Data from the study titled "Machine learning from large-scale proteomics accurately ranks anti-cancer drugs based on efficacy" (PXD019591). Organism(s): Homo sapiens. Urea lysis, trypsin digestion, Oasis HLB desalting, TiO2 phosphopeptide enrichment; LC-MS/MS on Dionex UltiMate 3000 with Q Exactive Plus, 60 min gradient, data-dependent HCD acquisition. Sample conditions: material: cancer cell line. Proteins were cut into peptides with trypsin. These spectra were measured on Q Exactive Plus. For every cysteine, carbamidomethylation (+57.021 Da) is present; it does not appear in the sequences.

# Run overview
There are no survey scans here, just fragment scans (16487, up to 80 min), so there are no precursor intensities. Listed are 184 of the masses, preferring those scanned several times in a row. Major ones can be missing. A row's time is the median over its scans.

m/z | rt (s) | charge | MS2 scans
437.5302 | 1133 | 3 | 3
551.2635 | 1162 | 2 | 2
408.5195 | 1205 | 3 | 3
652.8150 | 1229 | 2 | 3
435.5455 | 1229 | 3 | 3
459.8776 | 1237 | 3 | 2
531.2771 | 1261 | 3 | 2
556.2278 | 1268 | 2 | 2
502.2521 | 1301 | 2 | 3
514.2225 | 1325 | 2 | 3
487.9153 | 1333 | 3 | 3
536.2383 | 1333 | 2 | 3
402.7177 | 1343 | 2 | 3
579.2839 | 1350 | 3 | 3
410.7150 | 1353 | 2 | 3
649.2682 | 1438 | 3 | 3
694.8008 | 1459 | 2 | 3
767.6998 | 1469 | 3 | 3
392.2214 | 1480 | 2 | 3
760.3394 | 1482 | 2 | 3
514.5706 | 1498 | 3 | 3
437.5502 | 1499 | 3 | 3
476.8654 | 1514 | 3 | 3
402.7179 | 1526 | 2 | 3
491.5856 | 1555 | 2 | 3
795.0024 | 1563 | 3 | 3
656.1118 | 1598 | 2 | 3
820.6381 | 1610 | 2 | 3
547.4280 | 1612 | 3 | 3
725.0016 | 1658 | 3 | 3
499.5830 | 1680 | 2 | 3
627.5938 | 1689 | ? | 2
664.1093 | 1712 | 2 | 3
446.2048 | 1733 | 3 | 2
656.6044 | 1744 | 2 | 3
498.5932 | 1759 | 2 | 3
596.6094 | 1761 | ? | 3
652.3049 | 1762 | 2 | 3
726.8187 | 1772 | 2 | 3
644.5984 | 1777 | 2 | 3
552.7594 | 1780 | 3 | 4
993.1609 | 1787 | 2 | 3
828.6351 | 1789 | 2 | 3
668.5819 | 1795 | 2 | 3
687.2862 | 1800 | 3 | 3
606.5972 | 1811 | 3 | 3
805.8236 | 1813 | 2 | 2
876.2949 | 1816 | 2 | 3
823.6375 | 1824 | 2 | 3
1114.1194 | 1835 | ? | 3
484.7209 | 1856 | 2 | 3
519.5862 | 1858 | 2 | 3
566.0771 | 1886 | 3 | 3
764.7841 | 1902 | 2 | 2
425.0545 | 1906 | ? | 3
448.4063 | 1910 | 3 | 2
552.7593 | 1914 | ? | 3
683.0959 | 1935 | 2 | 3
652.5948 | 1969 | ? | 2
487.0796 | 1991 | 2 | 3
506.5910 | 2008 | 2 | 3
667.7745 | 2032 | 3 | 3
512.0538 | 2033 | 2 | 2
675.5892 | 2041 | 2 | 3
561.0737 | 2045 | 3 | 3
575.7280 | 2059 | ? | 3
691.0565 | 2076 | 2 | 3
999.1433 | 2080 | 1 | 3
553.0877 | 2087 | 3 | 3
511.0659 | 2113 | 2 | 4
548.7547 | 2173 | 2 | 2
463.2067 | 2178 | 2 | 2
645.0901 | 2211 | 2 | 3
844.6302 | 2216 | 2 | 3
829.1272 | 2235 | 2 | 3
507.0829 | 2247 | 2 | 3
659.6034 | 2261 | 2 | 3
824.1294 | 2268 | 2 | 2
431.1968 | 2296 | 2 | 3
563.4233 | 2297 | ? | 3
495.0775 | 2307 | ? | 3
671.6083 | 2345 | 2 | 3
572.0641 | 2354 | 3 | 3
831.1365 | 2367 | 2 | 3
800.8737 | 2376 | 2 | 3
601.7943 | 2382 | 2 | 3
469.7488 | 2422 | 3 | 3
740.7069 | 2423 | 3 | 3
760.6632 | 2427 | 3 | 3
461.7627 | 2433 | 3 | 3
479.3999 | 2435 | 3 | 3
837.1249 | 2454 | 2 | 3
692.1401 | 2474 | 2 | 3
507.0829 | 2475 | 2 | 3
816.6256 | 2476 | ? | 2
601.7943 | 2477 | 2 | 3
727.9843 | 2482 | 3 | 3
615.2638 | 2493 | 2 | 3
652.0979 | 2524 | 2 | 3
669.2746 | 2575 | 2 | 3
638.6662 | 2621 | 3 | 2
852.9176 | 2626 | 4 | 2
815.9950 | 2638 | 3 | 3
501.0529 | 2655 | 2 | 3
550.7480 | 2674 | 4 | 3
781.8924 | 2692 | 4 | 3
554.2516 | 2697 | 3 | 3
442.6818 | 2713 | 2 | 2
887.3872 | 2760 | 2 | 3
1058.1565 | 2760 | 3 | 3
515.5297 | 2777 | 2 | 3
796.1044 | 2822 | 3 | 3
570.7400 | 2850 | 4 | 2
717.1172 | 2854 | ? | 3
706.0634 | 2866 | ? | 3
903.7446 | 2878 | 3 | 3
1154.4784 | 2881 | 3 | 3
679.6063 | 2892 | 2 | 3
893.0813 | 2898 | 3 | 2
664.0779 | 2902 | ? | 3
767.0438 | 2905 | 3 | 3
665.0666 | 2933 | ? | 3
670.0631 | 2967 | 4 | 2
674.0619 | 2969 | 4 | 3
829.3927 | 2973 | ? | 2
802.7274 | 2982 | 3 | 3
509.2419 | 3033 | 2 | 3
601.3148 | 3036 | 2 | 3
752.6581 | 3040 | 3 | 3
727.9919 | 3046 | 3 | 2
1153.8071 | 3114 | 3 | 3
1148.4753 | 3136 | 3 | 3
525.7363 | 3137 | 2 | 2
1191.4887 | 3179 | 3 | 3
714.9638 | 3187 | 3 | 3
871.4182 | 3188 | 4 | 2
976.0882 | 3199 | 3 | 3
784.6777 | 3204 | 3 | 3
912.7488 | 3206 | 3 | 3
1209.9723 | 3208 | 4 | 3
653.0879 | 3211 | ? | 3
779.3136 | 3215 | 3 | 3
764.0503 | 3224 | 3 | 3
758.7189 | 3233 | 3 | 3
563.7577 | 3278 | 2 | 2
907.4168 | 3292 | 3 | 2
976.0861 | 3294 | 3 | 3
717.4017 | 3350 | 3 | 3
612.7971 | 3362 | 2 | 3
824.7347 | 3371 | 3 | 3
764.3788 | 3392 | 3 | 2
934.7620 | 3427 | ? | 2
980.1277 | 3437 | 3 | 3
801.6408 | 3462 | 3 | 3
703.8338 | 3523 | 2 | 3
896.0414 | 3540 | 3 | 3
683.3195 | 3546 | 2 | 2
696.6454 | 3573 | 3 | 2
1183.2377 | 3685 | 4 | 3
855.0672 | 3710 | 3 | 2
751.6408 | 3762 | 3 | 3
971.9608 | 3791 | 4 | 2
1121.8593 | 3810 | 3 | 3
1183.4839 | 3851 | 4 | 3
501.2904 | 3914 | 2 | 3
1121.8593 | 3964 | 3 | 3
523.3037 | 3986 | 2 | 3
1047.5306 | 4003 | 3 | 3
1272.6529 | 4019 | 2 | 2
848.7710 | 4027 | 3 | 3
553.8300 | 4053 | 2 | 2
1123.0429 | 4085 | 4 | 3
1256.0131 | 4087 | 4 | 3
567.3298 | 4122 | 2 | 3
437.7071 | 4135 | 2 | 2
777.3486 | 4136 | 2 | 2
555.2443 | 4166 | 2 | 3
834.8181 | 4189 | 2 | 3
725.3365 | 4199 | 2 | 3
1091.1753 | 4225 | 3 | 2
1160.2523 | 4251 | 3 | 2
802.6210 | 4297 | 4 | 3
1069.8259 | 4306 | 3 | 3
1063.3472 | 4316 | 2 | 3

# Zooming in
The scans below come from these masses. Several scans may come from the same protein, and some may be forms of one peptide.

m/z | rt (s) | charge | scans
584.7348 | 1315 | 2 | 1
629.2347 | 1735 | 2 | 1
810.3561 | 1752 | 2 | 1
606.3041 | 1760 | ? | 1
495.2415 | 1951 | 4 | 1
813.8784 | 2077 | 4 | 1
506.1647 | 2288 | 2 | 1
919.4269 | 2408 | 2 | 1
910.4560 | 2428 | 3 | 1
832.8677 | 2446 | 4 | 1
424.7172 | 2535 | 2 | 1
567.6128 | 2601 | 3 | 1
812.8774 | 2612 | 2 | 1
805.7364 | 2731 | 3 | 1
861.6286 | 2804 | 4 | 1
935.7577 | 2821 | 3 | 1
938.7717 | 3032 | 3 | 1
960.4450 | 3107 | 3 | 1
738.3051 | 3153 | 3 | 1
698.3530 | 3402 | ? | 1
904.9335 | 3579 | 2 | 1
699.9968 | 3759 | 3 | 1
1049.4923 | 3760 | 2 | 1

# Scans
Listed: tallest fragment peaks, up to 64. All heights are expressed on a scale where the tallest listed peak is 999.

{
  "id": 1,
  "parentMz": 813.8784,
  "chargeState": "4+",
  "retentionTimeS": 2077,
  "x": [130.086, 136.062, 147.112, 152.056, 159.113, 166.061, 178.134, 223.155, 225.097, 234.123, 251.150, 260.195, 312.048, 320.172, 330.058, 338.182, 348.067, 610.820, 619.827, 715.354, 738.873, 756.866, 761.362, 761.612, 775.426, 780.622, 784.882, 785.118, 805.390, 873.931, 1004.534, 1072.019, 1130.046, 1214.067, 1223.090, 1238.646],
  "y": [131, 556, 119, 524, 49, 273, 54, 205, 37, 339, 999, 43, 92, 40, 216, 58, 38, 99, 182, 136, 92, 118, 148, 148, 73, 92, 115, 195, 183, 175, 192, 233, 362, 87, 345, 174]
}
Assignment: LHSDSGISVDS[+79.9663]QSLHDQQPHTQTASGQALK
Chance of being right: 0.40
Alternatives: LHSDSGISVDSQS[+79.9663]LHDQQPHTQTASGQALK (0.25); LHSDSGIS[+79.9663]VDSQSLHDQQPHTQTASGQALK (0.15)
The doubt is over which residue is modified.
Fragment matches, taking the likeliest candidate:
147.112 y1
260.195 y2
775.426 y8
1004.534 y10
1238.646 y12
619.827 y12^2+
805.390 y15^2+
873.931 y16^2+
251.150 b2
338.182 b3
130.086 y1-NH3
610.820 y12-H2O^2+
738.873 y14-H2O^2+
1130.046 y21-H3PO4^2+
1223.090 y23-H3PO4^2+
320.172 b3-H2O
223.155 a2
225.097 HS internal

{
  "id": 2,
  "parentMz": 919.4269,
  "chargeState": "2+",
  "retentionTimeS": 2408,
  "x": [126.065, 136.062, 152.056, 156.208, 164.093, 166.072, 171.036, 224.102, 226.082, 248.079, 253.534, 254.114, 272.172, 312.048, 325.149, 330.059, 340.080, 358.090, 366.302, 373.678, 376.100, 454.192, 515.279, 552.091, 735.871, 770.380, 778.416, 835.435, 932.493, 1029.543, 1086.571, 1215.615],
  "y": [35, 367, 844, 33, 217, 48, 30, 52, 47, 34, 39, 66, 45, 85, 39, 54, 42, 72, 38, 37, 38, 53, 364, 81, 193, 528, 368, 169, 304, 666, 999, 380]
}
Assignment: LSS[+79.9663]PSAEGPPGPPSGPAPR
Chance of being right: 0.95
Fragment matches:
272.172 y2
778.416 y8
835.435 y9
932.493 y10
1029.543 y11
515.279 y11^2+
1086.571 y12
1215.615 y13
735.871 y16^2+
770.380 y17-H3PO4^2+

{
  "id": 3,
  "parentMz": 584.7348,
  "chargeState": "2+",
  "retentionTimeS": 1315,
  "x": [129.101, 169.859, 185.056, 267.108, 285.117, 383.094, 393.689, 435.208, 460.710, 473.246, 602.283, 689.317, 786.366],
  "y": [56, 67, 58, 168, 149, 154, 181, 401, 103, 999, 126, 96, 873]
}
Assignment: NST[+79.9663]PSEPGSGR
Chance of being right: 0.70
Alternatives: NS[+79.9663]TPSEPGSGR (0.25)
The doubt is over which residue is modified.
Fragment matches, taking the likeliest candidate:
473.246 y5
602.283 y6
689.317 y7
786.366 y8
393.689 y8^2+
383.094 b3
435.208 y9-H3PO4^2+
185.056 b2-NH3
285.117 b3-H3PO4

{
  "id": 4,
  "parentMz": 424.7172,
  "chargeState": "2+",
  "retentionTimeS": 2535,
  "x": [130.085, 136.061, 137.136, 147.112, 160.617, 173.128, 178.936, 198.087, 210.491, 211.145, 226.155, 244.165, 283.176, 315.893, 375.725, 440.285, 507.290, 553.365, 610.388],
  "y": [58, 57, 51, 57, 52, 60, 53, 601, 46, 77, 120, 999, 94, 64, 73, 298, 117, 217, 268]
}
Assignment: S[+79.9663]AGLPVPK
Chance of being right: 0.99
Fragment matches:
147.112 y1
244.165 y2
440.285 y4
553.365 y5
610.388 y6
130.085 y1-NH3
226.155 y2-H2O
198.087 b3-H3PO4
507.290 b6-H3PO4
375.725 p-H3PO4^2+
211.145 LP internal

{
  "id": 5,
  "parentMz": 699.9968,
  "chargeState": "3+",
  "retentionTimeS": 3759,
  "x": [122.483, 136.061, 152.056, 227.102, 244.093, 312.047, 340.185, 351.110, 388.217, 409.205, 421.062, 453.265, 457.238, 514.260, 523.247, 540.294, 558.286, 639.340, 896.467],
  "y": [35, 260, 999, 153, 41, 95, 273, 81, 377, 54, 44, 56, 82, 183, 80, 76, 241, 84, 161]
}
Assignment: IPEISIQDM[+15.9949]TAQVTS[+79.9663]PSGK
Chance of being right: 0.85
Fragment matches:
388.217 y4
340.185 b3
453.265 b4
540.294 b5
896.467 b8
457.238 y5-H3PO4
558.286 y6-H3PO4

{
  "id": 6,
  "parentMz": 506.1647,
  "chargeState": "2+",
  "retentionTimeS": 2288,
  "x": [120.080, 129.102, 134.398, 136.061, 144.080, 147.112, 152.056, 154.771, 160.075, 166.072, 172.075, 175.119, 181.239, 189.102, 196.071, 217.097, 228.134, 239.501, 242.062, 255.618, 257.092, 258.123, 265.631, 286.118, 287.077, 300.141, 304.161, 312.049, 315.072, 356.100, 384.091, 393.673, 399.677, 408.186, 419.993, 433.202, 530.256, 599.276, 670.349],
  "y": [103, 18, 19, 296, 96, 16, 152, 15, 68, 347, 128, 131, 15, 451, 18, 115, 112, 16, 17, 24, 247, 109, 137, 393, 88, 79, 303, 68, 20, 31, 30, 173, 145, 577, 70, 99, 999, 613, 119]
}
Assignment: S[+79.9663]FS[+79.9663]PEER
Chance of being right: 0.99
Fragment matches:
175.119 y1
304.161 y2
433.202 y3
530.256 y4
265.631 y4^2+
315.072 b2
599.276 y5-H3PO4
300.141 y5-H3PO4^2+
217.097 b2-H3PO4
384.091 b3-H3PO4
287.077 a2
120.080 immonium F

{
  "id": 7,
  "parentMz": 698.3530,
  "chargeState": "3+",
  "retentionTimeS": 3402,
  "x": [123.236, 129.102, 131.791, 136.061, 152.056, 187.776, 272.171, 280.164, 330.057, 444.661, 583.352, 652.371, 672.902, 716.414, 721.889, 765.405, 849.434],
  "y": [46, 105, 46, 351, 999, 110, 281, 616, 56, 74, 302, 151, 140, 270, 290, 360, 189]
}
Assignment: VSS[+79.9663]PLSPLSPGIKS[+79.9663]PTIPR
Chance of being right: 0.65
Alternatives: VS[+79.9663]SPLSPLSPGIKS[+79.9663]PTIPR (0.15)
The doubt is over which residue is modified.
Fragment matches, taking the likeliest candidate:
272.171 y2
583.352 y5
721.889 y13^2+
765.405 y14^2+
652.371 y6-H3PO4
672.902 y13-H3PO4^2+
716.414 y14-H3PO4^2+

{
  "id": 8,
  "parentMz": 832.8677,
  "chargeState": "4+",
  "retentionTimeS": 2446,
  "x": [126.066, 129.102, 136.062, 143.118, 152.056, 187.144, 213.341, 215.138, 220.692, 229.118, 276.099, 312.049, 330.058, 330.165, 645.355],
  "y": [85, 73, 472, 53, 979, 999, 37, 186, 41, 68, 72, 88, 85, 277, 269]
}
Assignment: TIDLGAAAHYTGDKAS[+79.9663]PDQNASTHT[+79.9663]PQSSVK
Chance of being right: 0.20
Alternatives: TIDLGAAAHYTGDKAS[+79.9663]PDQNAS[+79.9663]THTPQSSVK (0.05); TIDLGAAAHYTGDKAS[+79.9663]PDQNAST[+79.9663]HTPQSSVK (0.05)
The doubt is over which residue is modified.
Fragment matches, taking the likeliest candidate:
645.355 y6
215.138 b2
330.165 b3
129.102 y1-H2O
187.144 a2
229.118 ID internal

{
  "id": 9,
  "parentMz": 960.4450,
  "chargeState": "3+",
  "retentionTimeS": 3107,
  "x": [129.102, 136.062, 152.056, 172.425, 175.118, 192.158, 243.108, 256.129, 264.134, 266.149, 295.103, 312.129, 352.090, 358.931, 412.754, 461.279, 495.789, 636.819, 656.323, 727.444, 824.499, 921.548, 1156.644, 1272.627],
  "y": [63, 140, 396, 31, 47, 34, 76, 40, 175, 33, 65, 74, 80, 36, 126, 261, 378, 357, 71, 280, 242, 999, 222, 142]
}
Assignment: NQS[+79.9663]PTEAEKPASSSLPSS[+79.9663]PPPQLLTR
Chance of being right: 0.55
Alternatives: NQS[+79.9663]PTEAEKPASSSLPS[+79.9663]SPPPQLLTR (0.10); NQSPTEAEKPAS[+79.9663]SSLPSS[+79.9663]PPPQLLTR (0.05); NQSPTEAEKPASS[+79.9663]SLPSS[+79.9663]PPPQLLTR (0.05)
The doubt is over which residue is modified.
Fragment matches, taking the likeliest candidate:
175.118 y1
727.444 y6
824.499 y7
412.754 y7^2+
921.548 y8
461.279 y8^2+
1272.627 y11
636.819 y11^2+
243.108 b2
495.789 y9-H3PO4^2+
312.129 b3-H3PO4
256.129 PAS internal
352.090 PSS[+79.9663] internal
656.323 PTEAEK internal

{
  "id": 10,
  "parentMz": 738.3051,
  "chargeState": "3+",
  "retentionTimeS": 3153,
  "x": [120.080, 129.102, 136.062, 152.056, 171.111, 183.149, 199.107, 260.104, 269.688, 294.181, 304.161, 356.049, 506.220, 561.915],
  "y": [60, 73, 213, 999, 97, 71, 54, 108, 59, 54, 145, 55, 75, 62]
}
Assignment: TPLSFTNPLHS[+79.9663]DDSDSDER
Chance of being right: 0.15
Alternatives: TPLSFTNPLHSDDS[+79.9663]DSDER (0.15); T[+79.9663]PLSFTNPLHSDDSDSDER (0.15); TPLS[+79.9663]FTNPLHSDDSDSDER (0.10)
The doubt is over which residue is modified.
Fragment matches, taking the likeliest candidate:
304.161 y2
506.220 y4
199.107 b2
294.181 b3-H2O
171.111 a2
120.080 immonium F

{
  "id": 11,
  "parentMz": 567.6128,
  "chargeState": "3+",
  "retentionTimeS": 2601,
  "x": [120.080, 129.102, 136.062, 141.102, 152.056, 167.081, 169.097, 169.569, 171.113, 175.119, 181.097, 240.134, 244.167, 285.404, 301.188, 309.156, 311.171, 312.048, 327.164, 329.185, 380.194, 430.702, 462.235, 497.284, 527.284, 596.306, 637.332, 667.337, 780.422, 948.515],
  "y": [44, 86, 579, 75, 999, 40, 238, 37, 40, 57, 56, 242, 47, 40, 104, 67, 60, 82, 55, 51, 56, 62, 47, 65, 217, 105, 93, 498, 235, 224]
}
Assignment: LGSAPAASPALAS[+79.9663]PEGPK
Chance of being right: 0.99
Fragment matches:
244.167 y2
301.188 y3
527.284 y5
171.113 b2
329.185 b4
129.102 y1-H2O
596.306 y6-H3PO4
667.337 y7-H3PO4
780.422 y8-H3PO4
430.702 y8-H2O^2+
948.515 y10-H3PO4
240.134 b3-H2O
311.171 b4-H2O
637.332 b8-H2O
141.102 AP-CO internal
169.097 AP internal
327.164 SAPA internal

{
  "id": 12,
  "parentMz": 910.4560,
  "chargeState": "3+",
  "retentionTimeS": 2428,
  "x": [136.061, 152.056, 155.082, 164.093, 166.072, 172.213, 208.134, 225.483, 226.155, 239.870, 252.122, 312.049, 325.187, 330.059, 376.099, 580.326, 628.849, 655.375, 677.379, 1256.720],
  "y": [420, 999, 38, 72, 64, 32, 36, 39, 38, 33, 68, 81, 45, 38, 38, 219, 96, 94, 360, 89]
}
Assignment: GPVAVTGAST[+79.9663]PEGTAPPPPAAPAPPKGEK
Chance of being right: 0.30
Alternatives: GPVAVTGASTPEGT[+79.9663]APPPPAAPAPPKGEK (0.15); GPVAVTGAS[+79.9663]TPEGTAPPPPAAPAPPKGEK (0.10); GPVAVT[+79.9663]GASTPEGTAPPPPAAPAPPKGEK (0.05)
The doubt is over which residue is modified.
Fragment matches, taking the likeliest candidate:
655.375 y6
580.326 y12^2+
628.849 y13^2+
677.379 y14^2+
155.082 b2
325.187 b4
226.155 a3

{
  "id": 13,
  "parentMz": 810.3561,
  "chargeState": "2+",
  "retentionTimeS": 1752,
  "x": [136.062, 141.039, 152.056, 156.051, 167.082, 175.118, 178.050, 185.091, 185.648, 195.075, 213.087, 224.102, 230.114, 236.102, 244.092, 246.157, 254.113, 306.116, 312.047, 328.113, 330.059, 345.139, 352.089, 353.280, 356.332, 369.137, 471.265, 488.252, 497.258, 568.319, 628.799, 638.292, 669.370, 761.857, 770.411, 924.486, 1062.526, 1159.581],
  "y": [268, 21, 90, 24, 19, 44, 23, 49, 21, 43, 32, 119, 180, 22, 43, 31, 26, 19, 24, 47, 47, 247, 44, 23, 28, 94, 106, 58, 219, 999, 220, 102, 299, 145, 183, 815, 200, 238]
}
Assignment: TQDPSS[+79.9663]PGTTPPQAR
Chance of being right: 0.95
Fragment matches:
175.118 y1
246.157 y2
471.265 y4
568.319 y5
669.370 y6
770.411 y7
924.486 y9
638.292 y12^2+
230.114 b2
345.139 b3
497.258 y10-H3PO4^2+
213.087 b2-NH3
328.113 b3-NH3
167.082 PS-H2O internal
185.091 PS internal
244.092 QD internal
352.089 PSS[+79.9663] internal

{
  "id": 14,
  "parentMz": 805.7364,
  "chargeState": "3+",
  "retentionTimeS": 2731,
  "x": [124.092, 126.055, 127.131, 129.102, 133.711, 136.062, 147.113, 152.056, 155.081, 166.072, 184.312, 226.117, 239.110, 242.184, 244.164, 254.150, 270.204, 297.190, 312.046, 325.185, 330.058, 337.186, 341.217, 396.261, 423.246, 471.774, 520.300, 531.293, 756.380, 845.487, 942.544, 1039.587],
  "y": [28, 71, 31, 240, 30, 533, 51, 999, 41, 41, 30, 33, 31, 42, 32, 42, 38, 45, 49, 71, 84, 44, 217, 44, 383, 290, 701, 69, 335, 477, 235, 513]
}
Assignment: GPVAVTGAST[+79.9663]PEGTAPPPPAAPAPPK
Chance of being right: 0.45
Alternatives: GPVAVTGAS[+79.9663]TPEGTAPPPPAAPAPPK (0.25); GPVAVT[+79.9663]GASTPEGTAPPPPAAPAPPK (0.10); GPVAVTGASTPEGT[+79.9663]APPPPAAPAPPK (0.10)
The doubt is over which residue is modified.
Fragment matches, taking the likeliest candidate:
147.113 y1
244.164 y2
341.217 y3
845.487 y9
423.246 y9^2+
942.544 y10
471.774 y10^2+
1039.587 y11
520.300 y11^2+
155.081 b2
254.150 b3
325.185 b4
129.102 y1-H2O
297.190 a4
337.186 PPAA internal
531.293 PPPPAA internal

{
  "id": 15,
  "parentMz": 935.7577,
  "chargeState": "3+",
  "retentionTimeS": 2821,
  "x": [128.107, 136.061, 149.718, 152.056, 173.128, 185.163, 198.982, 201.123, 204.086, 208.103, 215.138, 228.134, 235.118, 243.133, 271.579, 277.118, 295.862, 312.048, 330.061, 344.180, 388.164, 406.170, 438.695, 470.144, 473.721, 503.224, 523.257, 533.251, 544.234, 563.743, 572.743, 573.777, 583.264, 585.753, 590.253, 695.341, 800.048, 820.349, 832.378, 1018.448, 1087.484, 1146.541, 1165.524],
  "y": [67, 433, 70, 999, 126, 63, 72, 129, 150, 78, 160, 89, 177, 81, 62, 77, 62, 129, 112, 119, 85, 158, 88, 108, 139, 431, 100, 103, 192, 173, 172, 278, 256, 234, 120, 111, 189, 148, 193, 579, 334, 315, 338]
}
Assignment: IEM[+15.9949]NKADNDAGNAAIDSLLNY[+79.9663]ETVK
Chance of being right: 0.35
Alternatives: IEM[+15.9949]NKADNDAGNAAIDSLLNYET[+79.9663]VK (0.15); IEM[+15.9949]NKADNDAGNAAIDS[+79.9663]LLNYETVK (0.05)
The doubt is over which residue is modified.
Fragment matches, taking the likeliest candidate:
473.721 y7^2+
1146.541 y9
573.777 y9^2+
1087.484 y20^2+
243.133 b2
1165.524 b21^2+
215.138 a2

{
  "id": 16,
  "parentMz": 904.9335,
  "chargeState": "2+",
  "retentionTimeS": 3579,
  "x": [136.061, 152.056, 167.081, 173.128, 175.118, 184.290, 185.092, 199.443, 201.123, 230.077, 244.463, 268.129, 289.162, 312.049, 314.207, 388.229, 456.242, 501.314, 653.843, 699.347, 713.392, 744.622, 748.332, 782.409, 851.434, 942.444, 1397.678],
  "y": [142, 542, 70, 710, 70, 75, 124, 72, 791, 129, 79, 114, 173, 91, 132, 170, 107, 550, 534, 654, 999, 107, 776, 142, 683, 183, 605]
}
Assignment: SLIPSTGLCS[+79.9663]PDLVNR
Chance of being right: 0.98
Fragment matches:
175.118 y1
289.162 y2
388.229 y3
501.314 y4
713.392 y6
748.332 y13^2+
201.123 b2
314.207 b3
782.409 y7-H3PO4
942.444 y8-H3PO4
1397.678 y13-H3PO4
699.347 y13-H3PO4^2+
173.128 a2
167.081 PS-H2O internal
185.092 PS internal
456.242 PSTGL internal

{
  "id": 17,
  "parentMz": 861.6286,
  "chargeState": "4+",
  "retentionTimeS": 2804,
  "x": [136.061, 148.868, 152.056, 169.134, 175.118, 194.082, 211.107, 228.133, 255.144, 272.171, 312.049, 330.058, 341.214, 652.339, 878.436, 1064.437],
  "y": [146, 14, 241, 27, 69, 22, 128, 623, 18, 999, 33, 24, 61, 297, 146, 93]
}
Assignment: VQIPVS[+79.9663]RPDPEPVSDNEEDSYDEEIHDPR
Chance of being right: 0.25
Alternatives: QVLTAPGSAGQPRSEDEDSLEEAGS[+79.9663]PAPGPCPR at M+1 (0.15); QVLT[+79.9663]APGSAGQ[+0.9840]PRSEDEDSLEEAGSPAPGPCPR (0.05)
Fragment matches, taking the likeliest candidate:
175.118 y1
272.171 y2
228.133 b2
341.214 b3
255.144 y2-NH3
1064.437 y18-H2O^2+
211.107 b2-NH3

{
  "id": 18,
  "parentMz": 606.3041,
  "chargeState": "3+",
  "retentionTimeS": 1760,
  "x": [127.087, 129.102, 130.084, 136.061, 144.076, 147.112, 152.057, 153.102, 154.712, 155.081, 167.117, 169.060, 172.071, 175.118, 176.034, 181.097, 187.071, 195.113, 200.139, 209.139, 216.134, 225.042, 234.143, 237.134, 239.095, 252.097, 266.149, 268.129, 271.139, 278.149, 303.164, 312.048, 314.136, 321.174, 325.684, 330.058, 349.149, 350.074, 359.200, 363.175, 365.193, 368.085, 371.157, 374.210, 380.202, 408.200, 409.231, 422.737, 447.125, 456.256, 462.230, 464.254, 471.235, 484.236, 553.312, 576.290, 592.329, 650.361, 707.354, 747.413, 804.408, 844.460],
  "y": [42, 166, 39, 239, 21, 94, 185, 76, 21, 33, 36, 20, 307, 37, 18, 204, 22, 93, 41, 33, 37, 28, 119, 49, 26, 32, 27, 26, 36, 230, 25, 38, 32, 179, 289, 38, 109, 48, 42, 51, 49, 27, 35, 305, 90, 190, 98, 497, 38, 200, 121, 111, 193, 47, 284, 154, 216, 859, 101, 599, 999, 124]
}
Assignment: KDTWT[+79.9663]KVDIPSPPPR
Chance of being right: 0.35
Alternatives: KDT[+79.9663]WTKVDIPSPPPR (0.25)
The doubt is over which residue is modified.
Fragment matches, taking the likeliest candidate:
175.118 y1
553.312 y5
650.361 y6
325.684 y6^2+
216.134 a2

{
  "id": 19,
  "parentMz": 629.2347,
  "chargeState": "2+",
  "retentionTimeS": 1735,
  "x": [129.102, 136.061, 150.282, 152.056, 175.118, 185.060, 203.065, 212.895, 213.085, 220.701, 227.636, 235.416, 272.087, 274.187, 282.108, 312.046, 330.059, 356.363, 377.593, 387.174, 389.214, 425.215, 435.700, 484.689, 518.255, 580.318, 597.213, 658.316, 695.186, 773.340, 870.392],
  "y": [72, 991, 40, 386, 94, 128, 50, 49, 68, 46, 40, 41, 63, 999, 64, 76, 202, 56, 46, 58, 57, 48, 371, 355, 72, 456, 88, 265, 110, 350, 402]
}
Assignment: DSSPDS[+79.9663]AEDVR
Chance of being right: 0.99
Fragment matches:
175.118 y1
274.187 y2
389.214 y3
518.255 y4
484.689 y8^2+
203.065 b2
658.316 y6-H3PO4
773.340 y7-H3PO4
387.174 y7-H3PO4^2+
870.392 y8-H3PO4
435.700 y8-H3PO4^2+
272.087 b3-H2O
213.085 PD internal
695.186 PDS[+79.9663]AED internal

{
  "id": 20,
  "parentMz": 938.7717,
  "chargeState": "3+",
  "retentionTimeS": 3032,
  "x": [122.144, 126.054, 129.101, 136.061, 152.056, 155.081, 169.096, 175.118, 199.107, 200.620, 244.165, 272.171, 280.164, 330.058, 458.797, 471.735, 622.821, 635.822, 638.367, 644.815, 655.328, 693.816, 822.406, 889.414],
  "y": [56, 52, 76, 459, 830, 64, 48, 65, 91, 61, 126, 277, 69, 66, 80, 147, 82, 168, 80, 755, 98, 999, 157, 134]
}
Assignment: unidentified

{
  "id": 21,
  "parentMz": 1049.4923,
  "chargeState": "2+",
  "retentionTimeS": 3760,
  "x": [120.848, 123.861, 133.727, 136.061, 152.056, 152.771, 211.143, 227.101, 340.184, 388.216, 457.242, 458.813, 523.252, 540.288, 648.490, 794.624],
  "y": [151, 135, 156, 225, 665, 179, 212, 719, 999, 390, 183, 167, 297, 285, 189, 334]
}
Assignment: IPEISIQDM[+15.9949]TAQVTS[+79.9663]PSGK
Chance of being right: 0.55
Fragment matches:
388.216 y4
211.143 b2
340.184 b3
457.242 y5-H3PO4

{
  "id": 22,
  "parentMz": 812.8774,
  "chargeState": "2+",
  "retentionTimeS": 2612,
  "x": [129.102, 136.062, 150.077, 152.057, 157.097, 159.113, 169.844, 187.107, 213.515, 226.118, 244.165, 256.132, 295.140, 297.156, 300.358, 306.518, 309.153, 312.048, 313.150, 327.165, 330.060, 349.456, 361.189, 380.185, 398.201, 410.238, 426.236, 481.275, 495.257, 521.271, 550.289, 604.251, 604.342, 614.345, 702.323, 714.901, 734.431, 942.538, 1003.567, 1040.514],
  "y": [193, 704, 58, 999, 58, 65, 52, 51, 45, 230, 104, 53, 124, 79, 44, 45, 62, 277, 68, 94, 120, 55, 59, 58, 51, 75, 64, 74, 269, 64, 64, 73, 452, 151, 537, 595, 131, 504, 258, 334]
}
Assignment: SPQLS[+79.9663]LSPRPAS[+79.9663]PK
Chance of being right: 0.50
Alternatives: SPQLSLS[+79.9663]PRPAS[+79.9663]PK (0.35)
The doubt is over which residue is modified.
Fragment matches, taking the likeliest candidate:
244.165 y2
313.150 b3
426.236 b4
129.102 y1-H2O
481.275 y5-H3PO4
734.431 y7-H3PO4
295.140 b3-H2O
495.257 b5-H3PO4
157.097 a2

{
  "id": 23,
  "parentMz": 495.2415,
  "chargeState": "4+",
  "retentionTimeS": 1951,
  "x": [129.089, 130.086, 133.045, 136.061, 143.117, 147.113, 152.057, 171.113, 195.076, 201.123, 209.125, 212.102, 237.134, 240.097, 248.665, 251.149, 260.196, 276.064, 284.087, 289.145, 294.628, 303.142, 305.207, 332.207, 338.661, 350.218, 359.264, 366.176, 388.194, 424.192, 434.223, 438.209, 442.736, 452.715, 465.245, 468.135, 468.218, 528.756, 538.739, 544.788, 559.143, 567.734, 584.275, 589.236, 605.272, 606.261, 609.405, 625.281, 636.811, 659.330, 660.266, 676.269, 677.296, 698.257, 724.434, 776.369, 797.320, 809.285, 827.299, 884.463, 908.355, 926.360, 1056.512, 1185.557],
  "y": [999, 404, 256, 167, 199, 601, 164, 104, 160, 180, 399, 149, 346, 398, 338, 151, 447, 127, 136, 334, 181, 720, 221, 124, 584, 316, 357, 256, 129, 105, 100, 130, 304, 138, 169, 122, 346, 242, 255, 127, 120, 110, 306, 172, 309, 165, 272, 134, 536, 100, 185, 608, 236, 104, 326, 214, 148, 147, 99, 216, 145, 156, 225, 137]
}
Assignment: QQTQHAVEGDCDIHVLK
Chance of being right: 0.99
Fragment matches:
147.113 y1
260.196 y2
359.264 y3
248.665 y4^2+
609.405 y5
305.207 y5^2+
724.434 y6
884.463 y7
442.736 y7^2+
1056.512 y9
528.756 y9^2+
1185.557 y10
130.086 y1-NH3
434.223 y7-NH3^2+
584.275 y10-H2O^2+
240.097 b2-NH3
468.218 b4-H2O
605.272 b5-H2O
606.261 b5-NH3
303.142 b5-H2O^2+
677.296 b6-NH3
338.661 b6-H2O^2+
776.369 b7-NH3
388.194 b7-H2O^2+
452.715 b8-H2O^2+
538.739 b10-H2O^2+
676.269 b12-H2O^2+
143.117 AV-CO internal
171.113 AV internal
237.134 HV internal
251.149 IH internal
276.064 DC internal
350.218 IHV internal
366.176 DIH internal
438.209 TQHA internal
465.245 DIHV internal

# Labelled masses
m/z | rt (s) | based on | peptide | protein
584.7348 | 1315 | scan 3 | NST[+79.9663]PSEPGSGR (site uncertain) | HDGF
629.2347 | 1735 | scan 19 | DSSPDS[+79.9663]AEDVR | AHSG of Bos taurus, a contaminant
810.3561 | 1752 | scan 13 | TQDPSS[+79.9663]PGTTPPQAR | CHAF1B
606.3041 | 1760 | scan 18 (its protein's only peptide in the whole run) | KDTWT[+79.9663]KVDIPSPPPR (only a guess) | KLHDC4, if the peptide is right (rests on one peptide)
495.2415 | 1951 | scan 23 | QQTQHAVEGDCDIHVLK | AHSG of Bos taurus, a contaminant
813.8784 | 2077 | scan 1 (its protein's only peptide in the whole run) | LHSDSGISVDS[+79.9663]QSLHDQQPHTQTASGQALK (site uncertain) | NGFR (rests on one peptide)
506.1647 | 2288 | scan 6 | S[+79.9663]FS[+79.9663]PEER | TJP2
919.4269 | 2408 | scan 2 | LSS[+79.9663]PSAEGPPGPPSGPAPR | TOM1
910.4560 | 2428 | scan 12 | GPVAVTGAST[+79.9663]PEGTAPPPPAAPAPPKGEK (only a guess) | SMG9, if the peptide is right
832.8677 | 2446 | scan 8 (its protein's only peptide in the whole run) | TIDLGAAAHYTGDKAS[+79.9663]PDQNASTHT[+79.9663]PQSSVK (only a guess) | CLINT1, if the peptide is right (rests on one peptide)
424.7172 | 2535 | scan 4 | S[+79.9663]AGLPVPK | NAV2
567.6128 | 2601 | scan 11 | LGSAPAASPALAS[+79.9663]PEGPK | CCDC9B
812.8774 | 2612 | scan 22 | SPQLS[+79.9663]LSPRPAS[+79.9663]PK (site uncertain) | WIZ
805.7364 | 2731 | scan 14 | GPVAVTGAST[+79.9663]PEGTAPPPPAAPAPPK (site uncertain) | SMG9
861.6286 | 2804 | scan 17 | VQIPVS[+79.9663]RPDPEPVSDNEEDSYDEEIHDPR (only a guess) | TJP1, if the peptide is right
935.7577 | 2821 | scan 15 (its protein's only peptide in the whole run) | IEM[+15.9949]NKADNDAGNAAIDSLLNY[+79.9663]ETVK (only a guess) | ABCB7, if the peptide is right (rests on one peptide)
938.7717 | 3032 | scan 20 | not assigned | -
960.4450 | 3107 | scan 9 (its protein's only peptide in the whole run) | NQS[+79.9663]PTEAEKPASSSLPSS[+79.9663]PPPQLLTR (uncertain) | NUP88, if the peptide is right (rests on one peptide)
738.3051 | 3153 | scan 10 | TPLSFTNPLHS[+79.9663]DDSDSDER (only a guess) | PTPN12, if the peptide is right
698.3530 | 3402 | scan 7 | VSS[+79.9663]PLSPLSPGIKS[+79.9663]PTIPR (uncertain) | CTTNBP2NL, if the peptide is right
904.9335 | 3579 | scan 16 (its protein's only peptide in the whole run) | SLIPSTGLCS[+79.9663]PDLVNR | MITF (rests on one peptide)
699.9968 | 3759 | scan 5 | IPEISIQDM[+15.9949]TAQVTS[+79.9663]PSGK | FLNA
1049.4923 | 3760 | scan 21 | IPEISIQDM[+15.9949]TAQVTS[+79.9663]PSGK (uncertain) | FLNA, if the peptide is right

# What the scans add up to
- Scans 19 and 23: 2 peptides of Alpha-2-HS-glycoprotein (AHSG, P12763, Bos taurus), a common contaminant. These scans cover residues 104-120 and 133-143 of its 359 residues.